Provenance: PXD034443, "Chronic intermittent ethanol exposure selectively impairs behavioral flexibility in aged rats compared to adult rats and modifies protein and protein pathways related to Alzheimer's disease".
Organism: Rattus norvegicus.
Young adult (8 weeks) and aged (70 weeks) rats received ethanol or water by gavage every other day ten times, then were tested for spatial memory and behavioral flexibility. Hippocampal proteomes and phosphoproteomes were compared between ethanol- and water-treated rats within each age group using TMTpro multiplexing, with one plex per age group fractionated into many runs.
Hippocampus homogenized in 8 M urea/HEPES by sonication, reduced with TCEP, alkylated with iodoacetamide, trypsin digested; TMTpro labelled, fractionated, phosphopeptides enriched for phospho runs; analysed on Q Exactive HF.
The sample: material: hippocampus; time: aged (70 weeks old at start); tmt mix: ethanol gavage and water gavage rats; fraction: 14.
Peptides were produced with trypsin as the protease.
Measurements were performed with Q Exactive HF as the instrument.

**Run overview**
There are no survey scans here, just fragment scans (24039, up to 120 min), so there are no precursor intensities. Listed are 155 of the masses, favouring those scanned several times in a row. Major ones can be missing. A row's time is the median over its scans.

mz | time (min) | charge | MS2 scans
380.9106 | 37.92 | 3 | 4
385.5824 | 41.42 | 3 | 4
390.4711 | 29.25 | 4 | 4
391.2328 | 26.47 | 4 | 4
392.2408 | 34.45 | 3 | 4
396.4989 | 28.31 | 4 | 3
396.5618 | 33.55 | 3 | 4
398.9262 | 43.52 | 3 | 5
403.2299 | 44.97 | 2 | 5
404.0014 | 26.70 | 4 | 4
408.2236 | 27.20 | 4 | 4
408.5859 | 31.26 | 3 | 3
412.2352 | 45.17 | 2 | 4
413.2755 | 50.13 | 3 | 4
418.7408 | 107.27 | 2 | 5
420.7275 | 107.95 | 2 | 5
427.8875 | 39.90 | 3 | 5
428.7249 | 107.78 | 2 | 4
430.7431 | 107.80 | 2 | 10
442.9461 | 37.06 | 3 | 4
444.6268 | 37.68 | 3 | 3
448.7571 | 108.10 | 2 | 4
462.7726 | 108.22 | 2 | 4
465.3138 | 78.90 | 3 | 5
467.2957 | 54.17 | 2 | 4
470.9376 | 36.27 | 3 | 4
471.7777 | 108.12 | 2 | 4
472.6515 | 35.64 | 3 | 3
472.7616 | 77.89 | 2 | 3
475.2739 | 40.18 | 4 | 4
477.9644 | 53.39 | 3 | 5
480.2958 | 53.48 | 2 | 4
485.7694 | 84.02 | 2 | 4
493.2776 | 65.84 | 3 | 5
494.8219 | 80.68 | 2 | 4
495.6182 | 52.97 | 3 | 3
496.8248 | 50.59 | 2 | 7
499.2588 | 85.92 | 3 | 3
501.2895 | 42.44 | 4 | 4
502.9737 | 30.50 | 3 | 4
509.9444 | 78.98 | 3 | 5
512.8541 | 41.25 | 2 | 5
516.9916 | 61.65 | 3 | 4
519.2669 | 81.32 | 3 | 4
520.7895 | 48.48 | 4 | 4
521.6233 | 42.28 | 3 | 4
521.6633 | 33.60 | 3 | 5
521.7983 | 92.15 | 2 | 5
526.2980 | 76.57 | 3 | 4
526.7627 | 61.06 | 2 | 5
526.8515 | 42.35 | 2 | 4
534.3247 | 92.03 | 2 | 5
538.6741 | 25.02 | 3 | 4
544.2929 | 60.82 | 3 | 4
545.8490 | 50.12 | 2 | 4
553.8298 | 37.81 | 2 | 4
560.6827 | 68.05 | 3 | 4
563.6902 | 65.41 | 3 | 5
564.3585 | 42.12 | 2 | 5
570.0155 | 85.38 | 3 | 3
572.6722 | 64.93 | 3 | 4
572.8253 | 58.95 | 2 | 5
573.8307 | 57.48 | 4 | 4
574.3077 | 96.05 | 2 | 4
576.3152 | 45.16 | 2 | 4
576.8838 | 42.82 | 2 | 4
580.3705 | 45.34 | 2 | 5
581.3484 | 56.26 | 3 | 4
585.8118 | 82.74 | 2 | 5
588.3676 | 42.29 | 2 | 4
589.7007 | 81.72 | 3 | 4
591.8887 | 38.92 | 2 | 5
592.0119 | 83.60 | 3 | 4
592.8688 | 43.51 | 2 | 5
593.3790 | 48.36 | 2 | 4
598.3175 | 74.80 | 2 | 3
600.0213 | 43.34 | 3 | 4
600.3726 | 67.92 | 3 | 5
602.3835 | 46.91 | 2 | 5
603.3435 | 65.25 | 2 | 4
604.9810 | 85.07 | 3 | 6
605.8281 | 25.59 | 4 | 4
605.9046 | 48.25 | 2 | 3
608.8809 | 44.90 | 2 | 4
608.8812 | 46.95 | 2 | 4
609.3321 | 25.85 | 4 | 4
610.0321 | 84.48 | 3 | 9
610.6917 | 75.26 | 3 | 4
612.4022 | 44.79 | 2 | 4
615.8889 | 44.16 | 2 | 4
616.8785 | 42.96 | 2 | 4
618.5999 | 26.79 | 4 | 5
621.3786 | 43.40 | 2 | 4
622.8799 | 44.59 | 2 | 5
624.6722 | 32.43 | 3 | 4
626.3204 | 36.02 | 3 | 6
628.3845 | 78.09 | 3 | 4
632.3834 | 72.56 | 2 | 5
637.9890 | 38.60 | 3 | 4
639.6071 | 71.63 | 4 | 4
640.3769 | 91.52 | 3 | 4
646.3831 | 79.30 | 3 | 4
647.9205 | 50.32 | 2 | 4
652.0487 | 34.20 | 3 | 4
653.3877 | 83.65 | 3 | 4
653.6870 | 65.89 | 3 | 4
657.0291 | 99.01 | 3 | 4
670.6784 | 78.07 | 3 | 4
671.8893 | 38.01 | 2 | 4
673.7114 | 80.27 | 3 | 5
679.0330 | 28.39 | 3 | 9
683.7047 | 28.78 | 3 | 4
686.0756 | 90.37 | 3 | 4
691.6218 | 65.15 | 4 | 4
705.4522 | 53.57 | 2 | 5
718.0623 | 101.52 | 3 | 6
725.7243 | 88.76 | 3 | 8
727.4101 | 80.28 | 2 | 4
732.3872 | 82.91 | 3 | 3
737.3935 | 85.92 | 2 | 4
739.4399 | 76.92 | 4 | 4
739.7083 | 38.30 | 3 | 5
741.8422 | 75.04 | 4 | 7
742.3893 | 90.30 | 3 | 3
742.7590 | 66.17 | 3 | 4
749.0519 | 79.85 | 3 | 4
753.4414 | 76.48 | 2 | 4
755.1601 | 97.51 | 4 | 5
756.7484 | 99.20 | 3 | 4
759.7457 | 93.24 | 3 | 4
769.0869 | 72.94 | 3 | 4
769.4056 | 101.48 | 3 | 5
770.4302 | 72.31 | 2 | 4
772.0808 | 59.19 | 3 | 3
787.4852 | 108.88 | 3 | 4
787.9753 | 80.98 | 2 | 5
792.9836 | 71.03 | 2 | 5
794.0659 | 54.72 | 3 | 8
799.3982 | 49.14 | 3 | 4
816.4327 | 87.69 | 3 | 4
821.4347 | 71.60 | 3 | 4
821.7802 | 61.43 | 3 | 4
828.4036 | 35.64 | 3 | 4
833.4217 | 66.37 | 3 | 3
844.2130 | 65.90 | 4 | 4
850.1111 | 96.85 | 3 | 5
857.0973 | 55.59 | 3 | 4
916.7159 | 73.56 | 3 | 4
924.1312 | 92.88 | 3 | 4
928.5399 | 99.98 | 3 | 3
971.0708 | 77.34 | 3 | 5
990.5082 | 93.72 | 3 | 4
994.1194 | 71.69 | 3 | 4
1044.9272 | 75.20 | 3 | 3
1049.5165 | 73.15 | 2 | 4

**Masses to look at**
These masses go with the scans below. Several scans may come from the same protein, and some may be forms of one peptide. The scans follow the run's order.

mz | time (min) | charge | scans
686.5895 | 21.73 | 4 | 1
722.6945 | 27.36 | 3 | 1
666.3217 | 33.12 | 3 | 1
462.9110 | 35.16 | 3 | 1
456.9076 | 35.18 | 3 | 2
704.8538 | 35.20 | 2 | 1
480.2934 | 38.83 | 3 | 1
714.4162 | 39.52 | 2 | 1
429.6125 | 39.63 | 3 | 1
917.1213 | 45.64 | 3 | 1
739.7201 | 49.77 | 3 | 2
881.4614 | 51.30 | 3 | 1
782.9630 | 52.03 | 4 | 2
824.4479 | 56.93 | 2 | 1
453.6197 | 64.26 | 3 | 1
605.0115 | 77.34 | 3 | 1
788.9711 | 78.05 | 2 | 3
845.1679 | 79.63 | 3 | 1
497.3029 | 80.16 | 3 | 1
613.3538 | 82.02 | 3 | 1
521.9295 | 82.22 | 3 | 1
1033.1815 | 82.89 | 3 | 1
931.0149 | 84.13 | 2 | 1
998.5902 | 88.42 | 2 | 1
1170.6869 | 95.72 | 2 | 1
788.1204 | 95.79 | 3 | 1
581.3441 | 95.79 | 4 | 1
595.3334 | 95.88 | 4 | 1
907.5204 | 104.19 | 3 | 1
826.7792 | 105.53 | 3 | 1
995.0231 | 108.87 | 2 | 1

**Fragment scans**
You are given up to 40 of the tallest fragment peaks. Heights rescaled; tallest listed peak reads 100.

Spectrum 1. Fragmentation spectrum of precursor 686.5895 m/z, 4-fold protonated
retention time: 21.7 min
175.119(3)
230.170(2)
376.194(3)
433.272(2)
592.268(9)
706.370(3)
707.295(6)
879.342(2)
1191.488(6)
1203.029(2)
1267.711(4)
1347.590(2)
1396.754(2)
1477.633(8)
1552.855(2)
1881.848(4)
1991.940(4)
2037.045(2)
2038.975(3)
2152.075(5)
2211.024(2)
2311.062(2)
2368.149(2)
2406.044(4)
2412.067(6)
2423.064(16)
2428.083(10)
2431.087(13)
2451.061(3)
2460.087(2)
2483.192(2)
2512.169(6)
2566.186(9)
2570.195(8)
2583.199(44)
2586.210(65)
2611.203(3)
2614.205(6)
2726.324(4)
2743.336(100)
Peaks accounted for: 175.119 is y1 +R; 376.194 is y3 +NS; 592.268 is y5 +SE; 707.295 is y6 +D; 879.342 is y8 +GD; 1191.488 is y11 +PSQ; 1347.590 is y12 +R; 2311.062 is y18; 433.272 is b1 +[TMTpro]-Q; 706.370 is b4 +ASD; 1267.711 is b6 +K[TMTpro]E; 1396.754 is b7 +E; 1552.855 is b8 +R; 2037.045 is b13; 2152.075 is b14 +D; 2368.149 is b16 +SE; 2743.336 is p
Peptide call: [TMTpro]-QASDK[TMTpro]EERPSQGDDSENSR
Assignment confidence: 0.90

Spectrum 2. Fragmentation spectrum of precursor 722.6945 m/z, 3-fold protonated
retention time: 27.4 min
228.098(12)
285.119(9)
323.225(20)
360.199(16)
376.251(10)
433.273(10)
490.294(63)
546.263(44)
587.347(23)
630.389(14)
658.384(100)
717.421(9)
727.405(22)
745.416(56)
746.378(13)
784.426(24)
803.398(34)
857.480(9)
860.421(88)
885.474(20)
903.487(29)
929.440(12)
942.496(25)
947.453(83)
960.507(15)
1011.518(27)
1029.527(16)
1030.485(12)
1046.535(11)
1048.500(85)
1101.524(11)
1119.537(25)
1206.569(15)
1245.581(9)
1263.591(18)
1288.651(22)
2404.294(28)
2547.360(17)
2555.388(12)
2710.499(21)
Peaks accounted for: 360.199 is y3 +QGR; 546.263 is y5 +GE; 746.378 is y7 +TV; 803.398 is y8 +G; 860.421 is y9 +G; 947.453 is y10 +S; 1048.500 is y11 +T; 1119.537 is y12 +A; 1206.569 is y13 +S; 1263.591 is y14 +G; 376.251 is b1 +[TMTpro]-A; 433.273 is b2 +G; 490.294 is b3 +G; 587.347 is b4 +P; 658.384 is b5 +A; 745.416 is b6 +S; 903.487 is b8 +GT; 960.507 is b9 +G; 929.440 is y10-H2O; 1030.485 is y11-H2O; 1101.524 is y12-H2O; 1245.581 is y14-H2O; 727.405 is b6-H2O; 784.426 is b7-H2O; 885.474 is b8-H2O; 942.496 is b9-H2O; 1029.527 is b10-H2O; 1288.651 is b13-H2O; 630.389 is a5; 717.421 is a6
Peptide call: [TMTpro]-AGGPASGTGSATSGGTVGEQGR
Assignment confidence: 0.99

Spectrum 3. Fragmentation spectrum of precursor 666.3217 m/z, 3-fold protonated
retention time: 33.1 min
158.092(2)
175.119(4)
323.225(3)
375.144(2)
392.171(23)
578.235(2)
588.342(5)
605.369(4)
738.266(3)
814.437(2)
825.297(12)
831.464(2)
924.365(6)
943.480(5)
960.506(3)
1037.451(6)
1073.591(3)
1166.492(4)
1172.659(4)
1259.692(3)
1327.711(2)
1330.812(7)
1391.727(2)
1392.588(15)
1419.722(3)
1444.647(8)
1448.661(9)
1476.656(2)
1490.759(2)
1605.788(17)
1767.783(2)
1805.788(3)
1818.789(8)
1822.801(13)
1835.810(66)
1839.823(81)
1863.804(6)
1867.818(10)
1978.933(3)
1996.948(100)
Peaks accounted for: 175.119 is y1 +R; 392.171 is y3 +C[Carbamidomethyl]G; 578.235 is y5 +AD; 738.266 is y6 +C[Carbamidomethyl]; 825.297 is y7 +S; 924.365 is y8 +V; 1037.451 is y9 +L; 1166.492 is y10 +E; 1392.588 is y12 +PE; 605.369 is b3 +[TMTpro]-SGR; 831.464 is b5 +PE; 960.506 is b6 +E; 1073.591 is b7 +L; 1172.659 is b8 +V; 1259.692 is b9 +S; 1419.722 is b10 +C[Carbamidomethyl]; 1490.759 is b11 +A; 1605.788 is b12 +D; 158.092 is y1-NH3; 375.144 is y3-NH3; 588.342 is b3-NH3; 814.437 is b5-NH3; 943.480 is b6-NH3; 1391.727 is a10; 1996.948 is p
Peptide call: [TMTpro]-SGRPEELVSC[Carbamidomethyl]ADC[Carbamidomethyl]GR
Assignment confidence: 0.99

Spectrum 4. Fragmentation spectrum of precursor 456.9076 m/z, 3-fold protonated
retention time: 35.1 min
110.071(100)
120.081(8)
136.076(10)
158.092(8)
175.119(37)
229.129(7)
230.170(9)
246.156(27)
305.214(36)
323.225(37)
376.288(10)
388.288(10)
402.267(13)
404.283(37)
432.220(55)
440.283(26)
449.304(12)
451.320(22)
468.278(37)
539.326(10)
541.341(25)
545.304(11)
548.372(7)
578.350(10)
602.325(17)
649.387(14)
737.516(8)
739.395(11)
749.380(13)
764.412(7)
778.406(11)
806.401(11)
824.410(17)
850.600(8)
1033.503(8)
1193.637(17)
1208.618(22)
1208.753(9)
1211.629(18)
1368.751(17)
Peaks accounted for: 175.119 is y1 +R; 246.156 is y2 +A; 432.220 is y4 +GE; 545.304 is y5 +I; 602.325 is y6 +G; 468.278 is b1 +[TMTpro]-Y; 824.410 is b5; 158.092 is y1-NH3; 229.129 is y2-NH3; 749.380 is b4-H2O; 806.401 is b5-H2O; 440.283 is a1; 136.076 is imm. Y; 305.214 is tag ion
Peptide call: [TMTpro]-YET[Dehydrated]SGIGEAR
Assignment confidence: 0.40
Competing matches: [TMTpro]-YETS[Dehydrated]GIGEAR (0.35); [TMTpro]-YE[Dehydrated]TSGIGEAR (0.15)

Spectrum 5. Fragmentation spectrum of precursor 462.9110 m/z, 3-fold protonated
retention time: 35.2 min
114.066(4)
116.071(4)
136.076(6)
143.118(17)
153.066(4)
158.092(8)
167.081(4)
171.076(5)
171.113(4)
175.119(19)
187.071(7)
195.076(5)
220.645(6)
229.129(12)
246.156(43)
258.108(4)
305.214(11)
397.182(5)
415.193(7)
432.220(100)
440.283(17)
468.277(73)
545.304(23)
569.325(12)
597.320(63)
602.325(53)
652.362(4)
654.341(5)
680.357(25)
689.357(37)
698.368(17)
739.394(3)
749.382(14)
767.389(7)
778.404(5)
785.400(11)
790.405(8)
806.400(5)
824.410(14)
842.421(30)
Peaks accounted for: 175.119 is y1 +R; 246.156 is y2 +A; 432.220 is y4 +GE; 545.304 is y5 +I; 602.325 is y6 +G; 689.357 is y7 +S; 790.405 is y8 +T; 468.277 is b1 +[TMTpro]-Y; 597.320 is b2 +E; 698.368 is b3 +T; 785.400 is b4 +S; 842.421 is b5 +G; 158.092 is y1-NH3; 229.129 is y2-NH3; 415.193 is y4-NH3; 680.357 is b3-H2O; 767.389 is b4-H2O; 824.410 is b5-H2O; 440.283 is a1; 569.325 is a2; 143.118 is internal-GI-CO; 171.113 is internal-GI; 187.071 is internal-GE; 258.108 is internal-GEA; 136.076 is imm. Y; 305.214 is tag ion
Peptide call: [TMTpro]-YETSGIGEAR
Assignment confidence: 0.99

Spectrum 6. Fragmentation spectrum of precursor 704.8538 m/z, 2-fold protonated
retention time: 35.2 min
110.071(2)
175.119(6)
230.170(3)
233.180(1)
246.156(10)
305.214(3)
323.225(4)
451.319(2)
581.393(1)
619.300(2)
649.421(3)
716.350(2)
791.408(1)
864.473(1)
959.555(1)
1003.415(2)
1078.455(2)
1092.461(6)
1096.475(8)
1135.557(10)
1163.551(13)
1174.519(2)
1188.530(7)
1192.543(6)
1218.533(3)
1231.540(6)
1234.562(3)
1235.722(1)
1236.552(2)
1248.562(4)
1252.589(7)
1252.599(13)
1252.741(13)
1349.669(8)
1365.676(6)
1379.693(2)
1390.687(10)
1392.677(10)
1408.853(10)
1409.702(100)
Peaks accounted for: 175.119 is y1 +R; 246.156 is y2 +A; 619.300 is b2 +[TMTpro]-YE[Cation:Na]; 1163.551 is b8; 1135.557 is a8; 305.214 is tag ion
Peptide call: [TMTpro]-YETSGIGEAR with a sodium ion in place of a proton (+21.982 Da) (unlocalised)
Assignment confidence: 0.40

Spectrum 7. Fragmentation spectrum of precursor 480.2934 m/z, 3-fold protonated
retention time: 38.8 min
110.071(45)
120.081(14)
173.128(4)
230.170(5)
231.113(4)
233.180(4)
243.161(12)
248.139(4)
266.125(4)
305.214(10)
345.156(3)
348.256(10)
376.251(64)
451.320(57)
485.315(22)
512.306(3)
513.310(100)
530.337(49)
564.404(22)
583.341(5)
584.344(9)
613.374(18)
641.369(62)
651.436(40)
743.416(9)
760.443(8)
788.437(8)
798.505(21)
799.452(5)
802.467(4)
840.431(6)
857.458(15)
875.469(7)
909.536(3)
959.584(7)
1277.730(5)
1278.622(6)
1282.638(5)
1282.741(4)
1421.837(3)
Peaks accounted for: 451.320 is y1 +K[TMTpro]; 564.404 is y2 +I; 651.436 is y3 +S; 798.505 is y4 +F; 376.251 is b1 +[TMTpro]-A; 513.310 is b2 +H; 641.369 is b3 +Q; 788.437 is b4 +F; 875.469 is b5 +S; 909.536 is y5-NH3; 857.458 is b5-H2O; 348.256 is a1; 485.315 is a2; 613.374 is a3; 760.443 is a4; 266.125 is internal-HQ; 110.071 is imm. H; 120.081 is imm. F; 305.214 is tag ion
Peptide call: [TMTpro]-AHQFSIK[TMTpro]
Assignment confidence: 0.99

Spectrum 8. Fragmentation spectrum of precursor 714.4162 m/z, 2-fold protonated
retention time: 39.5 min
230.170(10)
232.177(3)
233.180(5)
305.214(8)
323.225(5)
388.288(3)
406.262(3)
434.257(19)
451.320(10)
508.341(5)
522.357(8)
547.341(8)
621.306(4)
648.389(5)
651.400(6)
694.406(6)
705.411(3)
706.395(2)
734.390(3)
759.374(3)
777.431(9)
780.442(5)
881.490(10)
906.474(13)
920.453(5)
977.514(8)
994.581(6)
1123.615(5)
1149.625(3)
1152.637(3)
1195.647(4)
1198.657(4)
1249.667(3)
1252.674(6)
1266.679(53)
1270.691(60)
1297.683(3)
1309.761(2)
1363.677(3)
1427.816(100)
Peaks accounted for: 451.320 is y1 +K[TMTpro]; 522.357 is y2 +A; 651.400 is y3 +E; 780.442 is y4 +E; 881.490 is y5 +T; 994.581 is y6 +I; 434.257 is b1 +[TMTpro]-E; 547.341 is b2 +I; 648.389 is b3 +T; 777.431 is b4 +E; 906.474 is b5 +E; 977.514 is b6 +A; 406.262 is a1; 705.411 is p-H2O 2+; 1427.816 is p; 305.214 is tag ion
Peptide call: [TMTpro]-EITEEAK[TMTpro]
Assignment confidence: 0.99

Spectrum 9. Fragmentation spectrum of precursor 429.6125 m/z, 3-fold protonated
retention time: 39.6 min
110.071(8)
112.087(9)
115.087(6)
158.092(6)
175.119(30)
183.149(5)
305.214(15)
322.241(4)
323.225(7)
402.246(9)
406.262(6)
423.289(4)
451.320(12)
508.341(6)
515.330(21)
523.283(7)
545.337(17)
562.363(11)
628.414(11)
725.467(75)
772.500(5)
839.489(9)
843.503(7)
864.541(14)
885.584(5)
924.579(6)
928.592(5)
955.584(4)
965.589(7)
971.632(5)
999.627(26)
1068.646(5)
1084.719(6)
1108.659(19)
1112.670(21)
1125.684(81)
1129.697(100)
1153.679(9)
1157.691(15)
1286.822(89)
Peaks accounted for: 175.119 is y1 +R; 402.246 is y3 +NI; 515.330 is y4 +L; 628.414 is y5 +L; 725.467 is y6 +P; 406.262 is b1 +[TMTpro]-T; 562.363 is b2 +R; 772.500 is b4 +PL; 885.584 is b5 +L; 999.627 is b6 +N; 158.092 is y1-NH3; 864.541 is y7-NH3; 545.337 is b2-NH3; 971.632 is a6; 1286.822 is p; 112.087 is imm. R-NH3; 305.214 is tag ion
Peptide call: [TMTpro]-TRPLLNIR
Assignment confidence: 0.99

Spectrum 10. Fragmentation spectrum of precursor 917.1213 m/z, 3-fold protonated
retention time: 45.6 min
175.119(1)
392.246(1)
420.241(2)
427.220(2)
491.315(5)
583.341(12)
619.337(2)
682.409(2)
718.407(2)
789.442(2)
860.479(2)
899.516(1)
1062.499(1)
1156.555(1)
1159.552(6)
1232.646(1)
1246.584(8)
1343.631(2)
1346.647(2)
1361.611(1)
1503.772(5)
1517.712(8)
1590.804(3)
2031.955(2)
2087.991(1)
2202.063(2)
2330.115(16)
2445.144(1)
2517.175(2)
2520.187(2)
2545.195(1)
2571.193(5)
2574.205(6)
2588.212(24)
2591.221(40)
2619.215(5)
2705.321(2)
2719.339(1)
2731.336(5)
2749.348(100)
Peaks accounted for: 175.119 is y1 +R; 1062.499 is y10; 1159.552 is y11 +P; 1246.584 is y12 +S; 1361.611 is y13 +D; 1517.712 is y14 +R; 2330.115 is y24; 420.241 is b1 +[TMTpro]-D; 619.337 is b4 +GAA; 718.407 is b5 +V; 789.442 is b6 +A; 860.479 is b7 +A; 1232.646 is b11; 1503.772 is b13 +RD; 1590.804 is b14 +S; 2031.955 is b18; 2202.063 is b20 +GL; 1156.555 is y24-H2O 2+; 392.246 is a1; 2749.348 is p
Peptide call: [TMTpro]-DGAAVAAVSADRDSPPC[Carbamidomethyl]SGLNATSR
Assignment confidence: 0.99

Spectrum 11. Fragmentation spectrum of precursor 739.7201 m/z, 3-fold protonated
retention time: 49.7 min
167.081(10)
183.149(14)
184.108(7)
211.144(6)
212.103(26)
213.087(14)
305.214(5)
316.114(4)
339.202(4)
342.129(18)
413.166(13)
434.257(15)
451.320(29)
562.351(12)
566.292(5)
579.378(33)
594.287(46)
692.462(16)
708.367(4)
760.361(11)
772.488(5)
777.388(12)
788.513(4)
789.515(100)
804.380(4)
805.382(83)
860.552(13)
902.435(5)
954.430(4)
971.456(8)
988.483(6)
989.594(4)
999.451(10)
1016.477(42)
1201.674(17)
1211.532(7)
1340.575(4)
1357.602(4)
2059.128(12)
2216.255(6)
Peaks accounted for: 451.320 is y1 +K[TMTpro]; 579.378 is y2 +Q; 692.462 is y3 +L; 789.515 is y4 +P; 860.552 is y5 +A; 989.594 is y6 +E; 1201.674 is y8 +PD; 434.257 is b1 +[TMTpro]-E; 594.287 is b2 +C[Carbamidomethyl]; 805.382 is b4 +PN; 902.435 is b5 +P; 1016.477 is b6 +N; 1357.602 is b9 +PDE; 562.351 is y2-NH3; 772.488 is y4-NH3; 999.451 is b6-NH3; 1211.532 is b8-NH3; 1340.575 is b9-NH3; 566.292 is a2; 777.388 is a4; 988.483 is a6; 183.149 is internal-PL-CO; 184.108 is internal-PN-CO; 211.144 is internal-PL; 212.103 is internal-PN; 213.087 is internal-PD; 316.114 is internal-DEA; 339.202 is internal-PLQ; 342.129 is internal-PDE; 413.166 is internal-PDEA; 305.214 is tag ion
Peptide call: [TMTpro]-EC[Carbamidomethyl]PNPNPDEAPLQK[TMTpro]
Assignment confidence: 0.99

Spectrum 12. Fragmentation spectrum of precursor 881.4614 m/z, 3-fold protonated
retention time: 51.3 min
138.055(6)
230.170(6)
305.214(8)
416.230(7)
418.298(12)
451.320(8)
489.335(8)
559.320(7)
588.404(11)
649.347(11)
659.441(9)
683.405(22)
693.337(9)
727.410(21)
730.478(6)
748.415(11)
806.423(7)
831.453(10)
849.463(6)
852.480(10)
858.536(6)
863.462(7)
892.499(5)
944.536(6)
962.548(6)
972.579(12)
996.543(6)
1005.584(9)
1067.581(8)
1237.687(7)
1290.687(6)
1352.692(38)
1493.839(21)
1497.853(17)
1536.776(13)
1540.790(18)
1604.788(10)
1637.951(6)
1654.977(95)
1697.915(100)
Peaks accounted for: 559.320 is y5; 727.410 is y7 +PA; 1352.692 is y13; 649.347 is b4; 748.415 is b5 +V; 849.463 is b6 +T; 962.548 is b7 +L; 1290.687 is b10 +QAE; 831.453 is b6-H2O; 944.536 is b7-H2O; 1540.790 is b13-H2O; 305.214 is tag ion
Peptide call: [TMTpro]-AGTDVTLQAEPGNTQQPAPSTVR
Assignment confidence: 0.90

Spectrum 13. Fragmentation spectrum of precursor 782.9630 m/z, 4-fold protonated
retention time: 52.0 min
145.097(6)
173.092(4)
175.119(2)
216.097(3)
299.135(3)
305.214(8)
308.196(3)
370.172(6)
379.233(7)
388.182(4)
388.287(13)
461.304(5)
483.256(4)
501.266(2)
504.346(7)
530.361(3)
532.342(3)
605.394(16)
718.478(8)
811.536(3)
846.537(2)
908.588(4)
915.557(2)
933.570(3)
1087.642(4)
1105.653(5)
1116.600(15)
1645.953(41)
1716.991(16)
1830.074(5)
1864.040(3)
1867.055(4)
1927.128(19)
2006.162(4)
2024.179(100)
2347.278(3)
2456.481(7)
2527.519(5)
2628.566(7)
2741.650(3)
Peaks accounted for: 175.119 is y1 +R; 1116.600 is y12; 1645.953 is y14 +PK[TMTpro]; 1716.991 is y15 +A; 1830.074 is y16 +L; 1927.128 is y17 +P; 2024.179 is y18 +P; 2456.481 is y19 +K[TMTpro]; 2527.519 is y20 +A; 2628.566 is y21 +T; 2741.650 is y22 +L; 173.092 is b2 +TA; 388.182 is b5 +SGA; 501.266 is b6 +L; 1105.653 is b9 +TAK[TMTpro]; 2006.162 is y18-H2O; 299.135 is b4-H2O; 370.172 is b5-H2O; 483.256 is b6-H2O; 1087.642 is b9-H2O; 145.097 is a2; 216.097 is internal-ASG; 308.196 is internal-PPL; 379.233 is internal-PPLA; 504.346 is internal-AK[TMTpro]; 530.361 is internal-K[TMTpro]P; 605.394 is internal-TAK[TMTpro]; 718.478 is internal-LTAK[TMTpro]; 811.536 is internal-PLAPK[TMTpro]; 908.588 is internal-PPLAPK[TMTpro]; 305.214 is tag ion
Peptide call: TASGALTAK[TMTpro]PPLAPK[TMTpro]PGTTVASGVTAR
Assignment confidence: 0.90

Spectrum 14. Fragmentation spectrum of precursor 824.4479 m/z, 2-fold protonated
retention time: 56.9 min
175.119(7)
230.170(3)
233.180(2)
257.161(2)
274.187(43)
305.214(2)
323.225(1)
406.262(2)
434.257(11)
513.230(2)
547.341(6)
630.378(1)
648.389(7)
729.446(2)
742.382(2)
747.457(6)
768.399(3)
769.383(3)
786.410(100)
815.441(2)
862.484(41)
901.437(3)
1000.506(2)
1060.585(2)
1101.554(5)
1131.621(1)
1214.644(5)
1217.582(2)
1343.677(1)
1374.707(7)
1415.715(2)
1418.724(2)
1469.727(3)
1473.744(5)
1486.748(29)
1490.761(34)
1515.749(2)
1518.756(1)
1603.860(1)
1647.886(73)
Peaks accounted for: 175.119 is y1 +R; 274.187 is y2 +V; 786.410 is y8; 901.437 is y9 +D; 1000.506 is y10 +V; 1101.554 is y11 +T; 1214.644 is y12 +L; 434.257 is b1 +[TMTpro]-E; 547.341 is b2 +L; 648.389 is b3 +T; 747.457 is b4 +V; 862.484 is b5 +D; 1060.585 is b7 +PT; 1131.621 is b8 +A; 1374.707 is b11 +AGD; 257.161 is y2-NH3; 768.399 is y8-H2O; 769.383 is y8-NH3; 630.378 is b3-H2O; 729.446 is b4-H2O; 406.262 is a1; 815.441 is p-H2O 2+; 1647.886 is p; 513.230 is internal-PTAAGD; 305.214 is tag ion
Peptide call: [TMTpro]-ELTVDPTAAGDVR
Assignment confidence: 0.99

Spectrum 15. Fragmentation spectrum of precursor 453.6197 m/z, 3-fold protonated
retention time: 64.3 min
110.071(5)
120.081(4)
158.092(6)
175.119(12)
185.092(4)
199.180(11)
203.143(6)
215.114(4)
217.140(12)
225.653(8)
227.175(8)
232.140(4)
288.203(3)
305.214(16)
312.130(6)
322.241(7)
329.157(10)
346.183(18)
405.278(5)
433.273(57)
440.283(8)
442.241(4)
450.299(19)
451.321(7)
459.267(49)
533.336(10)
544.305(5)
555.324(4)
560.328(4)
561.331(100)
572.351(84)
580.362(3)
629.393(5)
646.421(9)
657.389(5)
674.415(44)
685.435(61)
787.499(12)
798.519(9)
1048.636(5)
Peaks accounted for: 175.119 is y1 +R; 232.140 is y2 +G; 346.183 is y3 +N; 459.267 is y4 +L; 572.351 is y5 +L; 685.435 is y6 +L; 798.519 is y7 +L; 433.273 is b1 +[TMTpro]-Q; 561.331 is b2 +Q; 674.415 is b3 +L; 787.499 is b4 +L; 158.092 is y1-NH3; 215.114 is y2-NH3; 329.157 is y3-NH3; 442.241 is y4-NH3; 555.324 is y5-NH3; 544.305 is b2-NH3; 657.389 is b3-NH3; 405.278 is a1; 533.336 is a2; 646.421 is a3; 199.180 is internal-LL-CO; 227.175 is internal-LL; 305.214 is tag ion
Peptide call: [TMTpro]-QQLLLLNGR
Assignment confidence: 0.99

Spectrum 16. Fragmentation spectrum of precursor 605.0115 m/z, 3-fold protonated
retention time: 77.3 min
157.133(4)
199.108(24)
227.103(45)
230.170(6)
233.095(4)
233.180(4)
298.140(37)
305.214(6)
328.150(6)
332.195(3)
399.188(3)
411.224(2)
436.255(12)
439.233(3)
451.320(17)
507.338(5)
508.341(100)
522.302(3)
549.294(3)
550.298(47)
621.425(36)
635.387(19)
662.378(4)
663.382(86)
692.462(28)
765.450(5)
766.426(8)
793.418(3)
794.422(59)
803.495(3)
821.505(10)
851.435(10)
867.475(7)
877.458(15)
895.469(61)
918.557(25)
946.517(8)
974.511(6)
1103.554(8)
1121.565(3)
Peaks accounted for: 451.320 is y1 +K[TMTpro]; 508.341 is y2 +G; 621.425 is y3 +L; 692.462 is y4 +A; 821.505 is y5 +E; 918.557 is y6 +P; 436.255 is b1 +[TMTpro]-M; 550.298 is b2 +N; 663.382 is b3 +L; 794.422 is b4 +M; 895.469 is b5 +T; 1121.565 is b7 +PE; 803.495 is y5-H2O; 877.458 is b5-H2O; 974.511 is b6-H2O; 1103.554 is b7-H2O; 522.302 is a2; 635.387 is a3; 766.426 is a4; 867.475 is a5; 199.108 is internal-TP; 227.103 is internal-PE; 233.095 is internal-MT; 298.140 is internal-PEA; 328.150 is internal-TPE; 399.188 is internal-TPEA; 411.224 is internal-PEAL; 305.214 is tag ion
Peptide call: [TMTpro]-MNLMTPEALGK[TMTpro]
Assignment confidence: 0.99

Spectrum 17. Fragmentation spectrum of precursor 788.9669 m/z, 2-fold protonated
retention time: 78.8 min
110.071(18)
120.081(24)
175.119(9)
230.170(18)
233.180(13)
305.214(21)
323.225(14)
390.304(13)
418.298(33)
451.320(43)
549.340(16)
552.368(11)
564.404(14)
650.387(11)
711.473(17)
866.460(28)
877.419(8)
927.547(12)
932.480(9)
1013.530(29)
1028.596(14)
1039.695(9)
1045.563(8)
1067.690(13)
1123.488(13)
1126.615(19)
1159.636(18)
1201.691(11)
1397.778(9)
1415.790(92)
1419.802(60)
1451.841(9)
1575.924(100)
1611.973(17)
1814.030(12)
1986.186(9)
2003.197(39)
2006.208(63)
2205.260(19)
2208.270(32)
Peaks accounted for: 451.320 is y1 +K[TMTpro]; 564.404 is y2 +L; 711.473 is y3 +F; 927.547 is y5 +SE; 1028.596 is y6 +T; 1159.636 is y7 +M; 418.298 is b1 +[TMTpro]-L; 549.340 is b2 +M; 650.387 is b3 +T; 866.460 is b5 +SE; 1013.530 is b6 +F; 1126.615 is b7 +L; 390.304 is a1; 120.081 is imm. F; 305.214 is tag ion
Peptide call: [TMTpro]-LMTSEFLK[TMTpro]
Assignment confidence: 0.99

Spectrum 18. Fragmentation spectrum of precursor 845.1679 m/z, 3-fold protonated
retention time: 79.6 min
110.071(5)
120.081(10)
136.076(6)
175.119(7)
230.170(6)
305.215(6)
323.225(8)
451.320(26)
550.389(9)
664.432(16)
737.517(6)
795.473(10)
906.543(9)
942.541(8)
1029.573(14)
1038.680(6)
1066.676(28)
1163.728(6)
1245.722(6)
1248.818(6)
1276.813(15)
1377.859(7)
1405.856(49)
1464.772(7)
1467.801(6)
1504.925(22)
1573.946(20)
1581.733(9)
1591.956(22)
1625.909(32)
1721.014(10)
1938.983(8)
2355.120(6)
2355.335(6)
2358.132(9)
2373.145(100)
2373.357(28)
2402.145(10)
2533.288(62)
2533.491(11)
Peaks accounted for: 451.320 is y1 +K[TMTpro]; 550.389 is y2 +V; 664.432 is y3 +N; 795.473 is y4 +M; 942.541 is y5 +F; 1029.573 is y6 +S; 737.517 is b1 +[TMTpro]-K[TMTpro]; 1066.676 is b4 +LSE; 1163.728 is b5 +P; 1276.813 is b6 +L; 1405.856 is b7 +E; 1504.925 is b8 +V; 1591.956 is b9 +S; 1573.946 is b9-H2O; 1721.014 is b10-H2O; 1038.680 is a4; 1248.818 is a6; 1377.859 is a7; 2533.491 is p; 120.081 is imm. F; 305.215 is tag ion
Peptide call: [TMTpro]-K[TMTpro]LSEPLEVSFMNVK[TMTpro]
Assignment confidence: 0.99

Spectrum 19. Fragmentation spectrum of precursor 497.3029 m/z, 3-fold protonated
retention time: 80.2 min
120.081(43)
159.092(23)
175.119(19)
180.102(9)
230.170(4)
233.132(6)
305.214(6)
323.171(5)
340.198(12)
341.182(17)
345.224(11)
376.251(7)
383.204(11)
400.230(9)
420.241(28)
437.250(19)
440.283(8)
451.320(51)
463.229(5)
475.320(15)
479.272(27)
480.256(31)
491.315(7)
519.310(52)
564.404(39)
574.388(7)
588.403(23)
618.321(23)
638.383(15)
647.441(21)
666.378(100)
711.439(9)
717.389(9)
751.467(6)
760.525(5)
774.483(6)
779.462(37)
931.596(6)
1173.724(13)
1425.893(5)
Peaks accounted for: 451.320 is y1 +K[TMTpro]; 564.404 is y2 +L; 711.439 is y3 +M[Oxidation]; 420.241 is b1 +[TMTpro]-D; 519.310 is b2 +V; 666.378 is b3 +F; 779.462 is b4 +L; 647.441 is y3-CH4SO; 760.525 is y4-CH4SO; 491.315 is a2; 638.383 is a3; 751.467 is a4; 120.081 is imm. F; 305.214 is tag ion
Peptide call: [TMTpro]-DVFLM[Oxidation]LK[TMTpro]
Assignment confidence: 0.99

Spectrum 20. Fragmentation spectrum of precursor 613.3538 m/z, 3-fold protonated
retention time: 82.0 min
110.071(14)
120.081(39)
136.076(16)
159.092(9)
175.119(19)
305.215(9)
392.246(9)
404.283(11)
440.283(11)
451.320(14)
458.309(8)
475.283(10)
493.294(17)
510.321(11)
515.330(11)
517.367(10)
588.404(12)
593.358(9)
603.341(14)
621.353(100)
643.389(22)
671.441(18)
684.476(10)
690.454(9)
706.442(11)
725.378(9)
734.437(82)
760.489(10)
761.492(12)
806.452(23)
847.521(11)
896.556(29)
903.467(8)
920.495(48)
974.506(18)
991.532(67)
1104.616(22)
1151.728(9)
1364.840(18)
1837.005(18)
Peaks accounted for: 175.119 is y1 +R; 515.330 is y4 +NLL; 643.389 is y5 +Q; 806.452 is y6 +Y; 920.495 is y7 +N; 991.532 is y8 +A; 1104.616 is y9 +L; 392.246 is b1 +[TMTpro]-S; 493.294 is b2 +T; 621.353 is b3 +Q; 734.437 is b4 +L; 847.521 is b5 +L; 903.467 is y7-NH3; 974.506 is y8-NH3; 475.283 is b2-H2O; 603.341 is b3-H2O; 593.358 is a3; 706.442 is a4; 136.076 is imm. Y; 305.215 is tag ion
Peptide call: [TMTpro]-STQLLANYQNLLR
Assignment confidence: 0.99

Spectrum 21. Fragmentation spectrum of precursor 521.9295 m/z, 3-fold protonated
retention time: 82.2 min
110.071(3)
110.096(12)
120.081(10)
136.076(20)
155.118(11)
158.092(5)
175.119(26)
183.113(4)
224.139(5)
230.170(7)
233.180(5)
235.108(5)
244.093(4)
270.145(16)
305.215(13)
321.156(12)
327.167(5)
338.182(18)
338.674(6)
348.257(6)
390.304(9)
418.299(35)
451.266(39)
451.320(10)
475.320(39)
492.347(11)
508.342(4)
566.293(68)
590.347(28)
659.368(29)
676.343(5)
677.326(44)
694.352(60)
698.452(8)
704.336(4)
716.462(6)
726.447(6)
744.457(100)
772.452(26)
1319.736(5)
Peaks accounted for: no assignments
Peptide call: unknown

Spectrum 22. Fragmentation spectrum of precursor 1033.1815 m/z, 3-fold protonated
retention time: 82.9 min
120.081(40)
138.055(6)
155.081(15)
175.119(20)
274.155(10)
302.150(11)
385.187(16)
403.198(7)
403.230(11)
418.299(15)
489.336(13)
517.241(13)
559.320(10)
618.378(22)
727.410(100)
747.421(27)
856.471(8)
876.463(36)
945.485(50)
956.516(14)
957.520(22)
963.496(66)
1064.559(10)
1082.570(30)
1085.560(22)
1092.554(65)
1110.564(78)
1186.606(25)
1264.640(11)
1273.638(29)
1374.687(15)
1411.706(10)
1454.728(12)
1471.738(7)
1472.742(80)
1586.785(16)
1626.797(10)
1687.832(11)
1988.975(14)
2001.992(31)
Peaks accounted for: 175.119 is y1 +R; 403.230 is y3 +ID; 559.320 is y5 +GV; 727.410 is y7 +PA; 956.516 is y9 +TQ; 1085.560 is y10 +E; 1186.606 is y11 +T; 1273.638 is y12 +S; 1374.687 is y13 +T; 1471.738 is y14 +P; 418.299 is b1 +[TMTpro]-L; 489.336 is b2 +A; 618.378 is b3 +E; 747.421 is b4 +E; 876.463 is b5 +E; 963.496 is b6 +S; 1110.564 is b7 +F; 1264.640 is b9 +PG; 1411.706 is b10 +F; 1626.797 is b12 +TN; 945.485 is b6-H2O; 1092.554 is b7-H2O; 1082.570 is a7; 155.081 is internal-PG; 302.150 is internal-FPG; 403.198 is internal-PGFT; 517.241 is internal-PGFTN; 120.081 is imm. F
Peptide call: [TMTpro]-LAEEESFPGFTNPTSTETQPAGVIDR
Assignment confidence: 0.99

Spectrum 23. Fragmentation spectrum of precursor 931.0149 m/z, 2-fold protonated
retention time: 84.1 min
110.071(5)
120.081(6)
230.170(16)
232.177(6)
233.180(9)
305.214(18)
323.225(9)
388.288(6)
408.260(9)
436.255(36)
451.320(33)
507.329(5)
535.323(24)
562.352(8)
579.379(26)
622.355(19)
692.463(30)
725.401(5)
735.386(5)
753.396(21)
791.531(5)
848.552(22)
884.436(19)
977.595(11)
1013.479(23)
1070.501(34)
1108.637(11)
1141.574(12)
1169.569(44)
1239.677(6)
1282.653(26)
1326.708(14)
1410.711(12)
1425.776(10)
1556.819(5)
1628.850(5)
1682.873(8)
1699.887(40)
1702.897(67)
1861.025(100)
Peaks accounted for: 451.320 is y1 +K[TMTpro]; 579.379 is y2 +Q; 692.463 is y3 +I; 791.531 is y4 +V; 848.552 is y5 +G; 977.595 is y6 +E; 1108.637 is y7 +M; 1239.677 is y8 +M; 1326.708 is y9 +S; 1425.776 is y10 +V; 436.255 is b1 +[TMTpro]-M; 535.323 is b2 +V; 622.355 is b3 +S; 753.396 is b4 +M; 884.436 is b5 +M; 1013.479 is b6 +E; 1070.501 is b7 +G; 1169.569 is b8 +V; 1282.653 is b9 +I; 1410.711 is b10 +Q; 562.352 is y2-NH3; 735.386 is b4-H2O; 408.260 is a1; 507.329 is a2; 725.401 is a4; 1141.574 is a8; 1861.025 is p; 305.214 is tag ion
Peptide call: [TMTpro]-MVSMMEGVIQK[TMTpro]
Assignment confidence: 0.99

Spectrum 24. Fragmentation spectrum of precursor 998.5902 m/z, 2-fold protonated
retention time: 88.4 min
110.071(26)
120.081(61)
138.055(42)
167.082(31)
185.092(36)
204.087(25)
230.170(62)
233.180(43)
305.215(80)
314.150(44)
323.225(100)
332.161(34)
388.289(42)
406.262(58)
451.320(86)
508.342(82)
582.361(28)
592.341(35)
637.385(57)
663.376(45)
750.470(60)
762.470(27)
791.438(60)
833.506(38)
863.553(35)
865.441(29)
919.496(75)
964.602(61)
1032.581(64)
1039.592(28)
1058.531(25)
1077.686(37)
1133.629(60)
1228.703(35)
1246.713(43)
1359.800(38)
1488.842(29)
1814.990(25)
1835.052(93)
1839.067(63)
Peaks accounted for: 451.320 is y1 +K[TMTpro]; 508.342 is y2 +G; 637.385 is y3 +E; 750.470 is y4 +L; 863.553 is y5 +L; 964.602 is y6 +T; 1077.686 is y7 +L; 406.262 is b1 +[TMTpro]-T; 592.341 is b2 +W; 663.376 is b3 +A; 791.438 is b4 +Q; 919.496 is b5 +Q; 1032.581 is b6 +L; 1133.629 is b7 +T; 1246.713 is b8 +L; 1359.800 is b9 +L; 1488.842 is b10 +E; 1228.703 is b8-H2O; 305.215 is tag ion
Peptide call: [TMTpro]-TWAQQLTLLEGK[TMTpro]
Assignment confidence: 0.99

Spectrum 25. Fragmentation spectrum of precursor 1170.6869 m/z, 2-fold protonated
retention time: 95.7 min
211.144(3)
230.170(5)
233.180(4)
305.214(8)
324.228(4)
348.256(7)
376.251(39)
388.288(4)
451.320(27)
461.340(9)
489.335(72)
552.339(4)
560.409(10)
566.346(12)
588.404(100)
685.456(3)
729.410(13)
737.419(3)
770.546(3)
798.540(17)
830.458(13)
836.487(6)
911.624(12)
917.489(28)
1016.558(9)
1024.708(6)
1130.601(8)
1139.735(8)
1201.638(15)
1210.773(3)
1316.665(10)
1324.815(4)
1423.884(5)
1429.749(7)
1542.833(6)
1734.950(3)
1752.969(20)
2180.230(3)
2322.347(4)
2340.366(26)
Peaks accounted for: 451.320 is y1 +K[TMTpro]; 566.346 is y2 +D; 729.410 is y3 +Y; 830.458 is y4 +T; 917.489 is y5 +S; 1016.558 is y6 +V; 1130.601 is y7 +N; 1201.638 is y8 +A; 1316.665 is y9 +D; 1429.749 is y10 +L; 1542.833 is y11 +L; 1752.969 is y13 +PI; 376.251 is b1 +[TMTpro]-A; 489.335 is b2 +I; 588.404 is b3 +V; 685.456 is b4 +P; 798.540 is b5 +I; 911.624 is b6 +L; 1024.708 is b7 +L; 1139.735 is b8 +D; 1210.773 is b9 +A; 1324.815 is b10 +N; 1423.884 is b11 +V; 1734.950 is y13-H2O; 348.256 is a1; 461.340 is a2; 560.409 is a3; 770.546 is a5; 2340.366 is p; 211.144 is internal-PI; 324.228 is internal-PIL; 552.339 is internal-PILLD; 305.214 is tag ion
Peptide call: [TMTpro]-AIVPILLDANVSTYDK[TMTpro]
Assignment confidence: 0.99

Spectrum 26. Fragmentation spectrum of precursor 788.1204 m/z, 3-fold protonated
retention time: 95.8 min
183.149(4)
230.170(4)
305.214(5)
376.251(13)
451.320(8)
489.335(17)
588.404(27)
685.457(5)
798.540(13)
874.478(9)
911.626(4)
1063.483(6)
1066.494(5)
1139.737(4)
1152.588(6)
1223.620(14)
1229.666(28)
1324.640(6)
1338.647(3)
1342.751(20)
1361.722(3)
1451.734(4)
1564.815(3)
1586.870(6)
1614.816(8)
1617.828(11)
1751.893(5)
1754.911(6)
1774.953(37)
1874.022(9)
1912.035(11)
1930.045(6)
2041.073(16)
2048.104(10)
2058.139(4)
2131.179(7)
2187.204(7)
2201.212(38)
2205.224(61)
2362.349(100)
Peaks accounted for: no assignments
Peptide call: no reliable match

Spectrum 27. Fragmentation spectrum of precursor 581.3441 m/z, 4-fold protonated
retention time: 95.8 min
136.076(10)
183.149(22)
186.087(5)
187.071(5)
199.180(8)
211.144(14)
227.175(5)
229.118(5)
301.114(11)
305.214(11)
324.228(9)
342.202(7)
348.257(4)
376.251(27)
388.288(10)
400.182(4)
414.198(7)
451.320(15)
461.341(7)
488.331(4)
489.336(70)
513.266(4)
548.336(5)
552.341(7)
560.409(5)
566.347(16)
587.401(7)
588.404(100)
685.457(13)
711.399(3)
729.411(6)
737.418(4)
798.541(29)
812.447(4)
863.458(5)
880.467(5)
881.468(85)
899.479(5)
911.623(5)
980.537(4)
Relative to scan 25, the neutral mass is about 18.01 Da lighter. The peaks in common include scan 25's b2, b3, b4, b5, b6, y1, y2 and y3. Shifted by that mass: that scan's y4 to 812.447, y5 to 899.479.
Peaks accounted for: 451.320 is y1 +K[TMTpro]; 566.347 is y2 +D; 729.411 is y3 +Y; 812.447 is y4 +T[Dehydrated]; 899.479 is y5 +S; 376.251 is b1 +[TMTpro]-A; 489.336 is b2 +I; 588.404 is b3 +V; 685.457 is b4 +P; 798.541 is b5 +I; 911.623 is b6 +L; 548.336 is y2-H2O; 711.399 is y3-H2O; 881.468 is y5-H2O; 980.537 is y6-H2O; 348.257 is a1; 461.341 is a2; 560.409 is a3; 183.149 is internal-PI-CO; 186.087 is internal-AN; 187.071 is internal-DA; 199.180 is internal-IL-CO; 211.144 is internal-PI; 227.175 is internal-IL; 229.118 is internal-LD; 301.114 is internal-DAN; 324.228 is internal-PIL; 342.202 is internal-LLD; 400.182 is internal-DANV; 414.198 is internal-LDAN; 552.341 is internal-PILLD; 136.076 is imm. Y; 305.214 is tag ion
Peptide call: [TMTpro]-AIVPILLDANVST[Dehydrated]YDK[TMTpro]
Assignment confidence: 0.60
Competing matches: [TMTpro]-AIVPILLDANVS[Dehydrated]TYDK[TMTpro] (0.25)

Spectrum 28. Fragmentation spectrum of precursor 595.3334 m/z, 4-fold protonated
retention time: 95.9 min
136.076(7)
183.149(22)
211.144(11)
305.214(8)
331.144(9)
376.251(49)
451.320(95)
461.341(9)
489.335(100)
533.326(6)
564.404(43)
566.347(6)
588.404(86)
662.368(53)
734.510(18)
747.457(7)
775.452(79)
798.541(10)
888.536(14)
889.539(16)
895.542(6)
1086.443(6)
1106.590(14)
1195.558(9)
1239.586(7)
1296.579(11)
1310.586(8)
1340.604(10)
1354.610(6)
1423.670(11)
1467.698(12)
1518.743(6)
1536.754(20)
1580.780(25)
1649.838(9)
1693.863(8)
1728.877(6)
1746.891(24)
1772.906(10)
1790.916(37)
Relative to scan 25, the neutral mass is about 37.95 Da heavier. The peaks in common include scan 25's b1, b2, b3, b5, y1 and y2. Moved by the same mass: scan 25's y9 to 1354.610, y10 to 1467.698, y11 to 1580.780, y13 to 1790.916.
Peaks accounted for: 451.320 is y1 +K[TMTpro]; 566.347 is y2 +D; 1354.610 is y9; 1467.698 is y10 +L; 1580.780 is y11 +L; 1693.863 is y12 +I; 1790.916 is y13 +P; 376.251 is b1 +[TMTpro]-A; 489.335 is b2 +I; 588.404 is b3 +V; 798.541 is b5 +PI; 1772.906 is y13-H2O; 461.341 is a2; 183.149 is internal-PI-CO; 211.144 is internal-PI; 136.076 is imm. Y; 305.214 is tag ion
Peptide call: [TMTpro]-AIVPILLDANVSTYDK[TMTpro], carrying a calcium ion in place of two protons (+37.947 Da) at an undetermined site
Assignment confidence: 0.90

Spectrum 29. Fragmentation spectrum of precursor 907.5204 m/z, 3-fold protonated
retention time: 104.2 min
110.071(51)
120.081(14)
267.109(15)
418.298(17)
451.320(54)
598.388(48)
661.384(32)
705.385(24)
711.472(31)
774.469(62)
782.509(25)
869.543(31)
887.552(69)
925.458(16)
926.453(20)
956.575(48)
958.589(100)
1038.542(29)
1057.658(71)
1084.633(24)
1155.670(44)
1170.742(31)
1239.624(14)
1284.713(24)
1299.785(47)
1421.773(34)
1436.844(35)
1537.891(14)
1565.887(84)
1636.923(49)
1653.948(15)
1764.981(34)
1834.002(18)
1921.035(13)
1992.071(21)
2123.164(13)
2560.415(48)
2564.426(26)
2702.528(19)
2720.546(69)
Peaks accounted for: 451.320 is y1 +K[TMTpro]; 598.388 is y2 +F; 711.472 is y3 +L; 782.509 is y4 +A; 869.543 is y5 +S; 956.575 is y6 +S; 1084.633 is y7 +Q; 1155.670 is y8 +A; 1284.713 is y9 +E; 1421.773 is y10 +H; 1834.002 is y14; 418.298 is b1 +[TMTpro]-I; 661.384 is b3 +NE; 774.469 is b4 +I; 887.552 is b5 +L; 958.589 is b6 +A; 1057.658 is b7 +V; 1170.742 is b8 +L; 1299.785 is b9 +E; 1436.844 is b10 +H; 1565.887 is b11 +E; 1636.923 is b12 +A; 1764.981 is b13 +Q; 2123.164 is b17; 1921.035 is b15-H2O; 1992.071 is b16-H2O; 1537.891 is a11; 2720.546 is p; 267.109 is internal-EH; 110.071 is imm. H; 120.081 is imm. F
Peptide call: [TMTpro]-INEILAVLEHEAQSSALFK[TMTpro]
Assignment confidence: 0.99

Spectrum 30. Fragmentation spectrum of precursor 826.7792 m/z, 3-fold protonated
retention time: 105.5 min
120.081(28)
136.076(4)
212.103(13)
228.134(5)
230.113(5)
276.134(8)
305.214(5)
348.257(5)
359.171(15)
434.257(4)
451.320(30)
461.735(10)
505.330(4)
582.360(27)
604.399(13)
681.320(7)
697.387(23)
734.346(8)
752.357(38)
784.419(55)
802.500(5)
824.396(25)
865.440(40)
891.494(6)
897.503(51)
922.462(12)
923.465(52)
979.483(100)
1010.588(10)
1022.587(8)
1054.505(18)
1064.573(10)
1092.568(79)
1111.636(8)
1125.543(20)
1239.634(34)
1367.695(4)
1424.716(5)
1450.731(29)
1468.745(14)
Peaks accounted for: 451.320 is y1 +K[TMTpro]; 582.360 is y2 +M; 697.387 is y3 +D; 784.419 is y4 +S; 897.503 is y5 +I; 1010.588 is y6 +I; 1111.636 is y7 +T; 434.257 is b1 +[TMTpro]-E; 681.320 is b3 +C[Carbamidomethyl]S; 752.357 is b4 +A; 865.440 is b5 +L; 922.462 is b6 +G; 979.483 is b7 +G; 1092.568 is b8 +L; 1239.634 is b9 +F; 1367.695 is b10 +Q; 1468.745 is b11 +T; 734.346 is b4-H2O; 1450.731 is b11-H2O; 1064.573 is a8; 212.103 is internal-QT-H2O; 228.134 is internal-LGG; 230.113 is internal-QT; 276.134 is internal-FQ; 120.081 is imm. F; 305.214 is tag ion
Peptide call: [TMTpro]-EC[Carbamidomethyl]SALGGLFQTIISDMK[TMTpro]
Assignment confidence: 0.99

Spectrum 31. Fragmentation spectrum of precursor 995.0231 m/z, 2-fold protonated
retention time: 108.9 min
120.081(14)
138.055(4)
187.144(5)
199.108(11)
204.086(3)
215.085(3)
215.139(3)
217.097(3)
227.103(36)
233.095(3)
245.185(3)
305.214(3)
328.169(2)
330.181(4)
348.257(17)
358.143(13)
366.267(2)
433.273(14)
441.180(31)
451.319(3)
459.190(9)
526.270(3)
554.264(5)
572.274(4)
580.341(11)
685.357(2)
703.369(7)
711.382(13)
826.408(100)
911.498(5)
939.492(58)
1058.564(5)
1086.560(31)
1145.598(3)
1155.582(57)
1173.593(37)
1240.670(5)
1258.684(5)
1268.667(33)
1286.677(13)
Peaks accounted for: 245.185 is y2 +LL; 703.369 is y6; 433.273 is b1 +[TMTpro]-Q; 580.341 is b2 +F; 711.382 is b3 +M; 826.408 is b4 +D; 939.492 is b5 +I; 1086.560 is b6 +F; 1173.593 is b7 +S; 1286.677 is b8 +L; 685.357 is y6-H2O; 1155.582 is b7-H2O; 1268.667 is b8-H2O; 911.498 is a5; 1058.564 is a6; 1145.598 is a7; 1258.684 is a8; 187.144 is internal-TL-CO; 199.108 is internal-PE-CO; 215.085 is internal-MT-H2O; 215.139 is internal-TL; 227.103 is internal-PE; 233.095 is internal-MT; 358.143 is internal-PEM; 459.190 is internal-PEMT; 572.274 is internal-PEMTL; 120.081 is imm. F; 305.214 is tag ion
Peptide call: [TMTpro]-QFMDIFSLPEMTLL
Assignment confidence: 0.99

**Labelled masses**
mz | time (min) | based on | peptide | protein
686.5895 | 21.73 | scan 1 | [TMTpro]-QASDK[TMTpro]EERPSQGDDSENSR | Afdn
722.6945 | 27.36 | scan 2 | [TMTpro]-AGGPASGTGSATSGGTVGEQGR | Gjc2
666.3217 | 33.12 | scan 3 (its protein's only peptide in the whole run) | [TMTpro]-SGRPEELVSC[Carbamidomethyl]ADC[Carbamidomethyl]GR | Dpf3 (rests on one peptide)
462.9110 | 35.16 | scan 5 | [TMTpro]-YETSGIGEAR | Stxbp1
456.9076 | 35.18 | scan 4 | [TMTpro]-YET[Dehydrated]SGIGEAR (site uncertain) | Stxbp1
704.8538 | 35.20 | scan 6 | [TMTpro]-YETSGIGEAR + a sodium ion in place of a proton (+21.982 Da) (site open) (only a guess) | Stxbp1, if the peptide is right
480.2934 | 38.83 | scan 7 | [TMTpro]-AHQFSIK[TMTpro] | Cdc42bpb
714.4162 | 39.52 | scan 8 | [TMTpro]-EITEEAK[TMTpro] | Syne1
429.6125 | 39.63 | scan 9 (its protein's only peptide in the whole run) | [TMTpro]-TRPLLNIR | Bmi1 (rests on one peptide)
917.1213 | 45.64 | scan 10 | [TMTpro]-DGAAVAAVSADRDSPPC[Carbamidomethyl]SGLNATSR | Gjc2
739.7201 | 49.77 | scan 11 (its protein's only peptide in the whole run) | [TMTpro]-EC[Carbamidomethyl]PNPNPDEAPLQK[TMTpro] | Sema7a (rests on one peptide)
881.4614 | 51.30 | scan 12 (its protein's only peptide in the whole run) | [TMTpro]-AGTDVTLQAEPGNTQQPAPSTVR | Mthfsd (rests on one peptide)
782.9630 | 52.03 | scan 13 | TASGALTAK[TMTpro]PPLAPK[TMTpro]PGTTVASGVTAR | Tbc1d10b
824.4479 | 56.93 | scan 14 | [TMTpro]-ELTVDPTAAGDVR | Kif2a
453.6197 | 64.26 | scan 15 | [TMTpro]-QQLLLLNGR | Syne1
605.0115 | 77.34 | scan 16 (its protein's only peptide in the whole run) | [TMTpro]-MNLMTPEALGK[TMTpro] | Exoc8 (rests on one peptide)
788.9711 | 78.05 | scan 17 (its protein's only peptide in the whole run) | [TMTpro]-LMTSEFLK[TMTpro] | Map9 (rests on one peptide)
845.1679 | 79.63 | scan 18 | [TMTpro]-K[TMTpro]LSEPLEVSFMNVK[TMTpro] | Syne1
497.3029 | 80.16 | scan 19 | [TMTpro]-DVFLM[Oxidation]LK[TMTpro] | Kif2a
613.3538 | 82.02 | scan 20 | [TMTpro]-STQLLANYQNLLR | Syne1
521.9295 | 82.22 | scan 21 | unlabelled | -
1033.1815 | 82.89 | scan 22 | [TMTpro]-LAEEESFPGFTNPTSTETQPAGVIDR | Syne1
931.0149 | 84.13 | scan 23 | [TMTpro]-MVSMMEGVIQK[TMTpro] | a variant or close relative of Afdn
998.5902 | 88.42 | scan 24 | [TMTpro]-TWAQQLTLLEGK[TMTpro] | Syne1
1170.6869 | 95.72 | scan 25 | [TMTpro]-AIVPILLDANVSTYDK[TMTpro] | Stxbp1
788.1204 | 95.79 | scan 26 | unlabelled | -
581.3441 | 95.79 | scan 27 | [TMTpro]-AIVPILLDANVST[Dehydrated]YDK[TMTpro] (site uncertain) | Stxbp1
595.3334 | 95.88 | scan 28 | [TMTpro]-AIVPILLDANVSTYDK[TMTpro] + a calcium ion in place of two protons (+37.947 Da) (site open) | Stxbp1
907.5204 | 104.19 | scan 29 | [TMTpro]-INEILAVLEHEAQSSALFK[TMTpro] | Syne1
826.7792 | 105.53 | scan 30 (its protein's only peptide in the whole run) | [TMTpro]-EC[Carbamidomethyl]SALGGLFQTIISDMK[TMTpro] | Mtss1 (rests on one peptide)
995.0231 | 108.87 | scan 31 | [TMTpro]-QFMDIFSLPEMTLL | Nt5dc3

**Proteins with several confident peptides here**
- Scans 1 and 23: 2 peptides of Afadin (Afdn, O35889) or of its close relatives.
- Scans 2 and 10: 2 peptides of Gap junction gamma-2 protein (Gjc2, Q80XF7). These scans cover residues 359-383 and 388-409 of its 440 residues.
- Scans 4, 5, 25, 27 and 28: 2 peptides of Syntaxin-binding protein 1 (Stxbp1, P61765). These scans cover residues 266-275 and 389-404 of its 594 residues. Scan 6 may belong here too.
- Scans 8, 15, 18, 20, 22, 24 and 29: 7 peptides of Spectrin repeat containing nuclear envelope protein 1 (Syne1, A0ABK0LEP2). These scans cover residues 671-679, 720-733, 824-842, 2278-2284, 2586-2598, 2966-2977 and 8418-8443 of its 8820 residues.
- Scans 14 and 19: 2 peptides of Kinesin-like protein KIF2A (Kif2a, Q9WV63). These scans cover residues 344-350 and 551-563 of its 705 residues.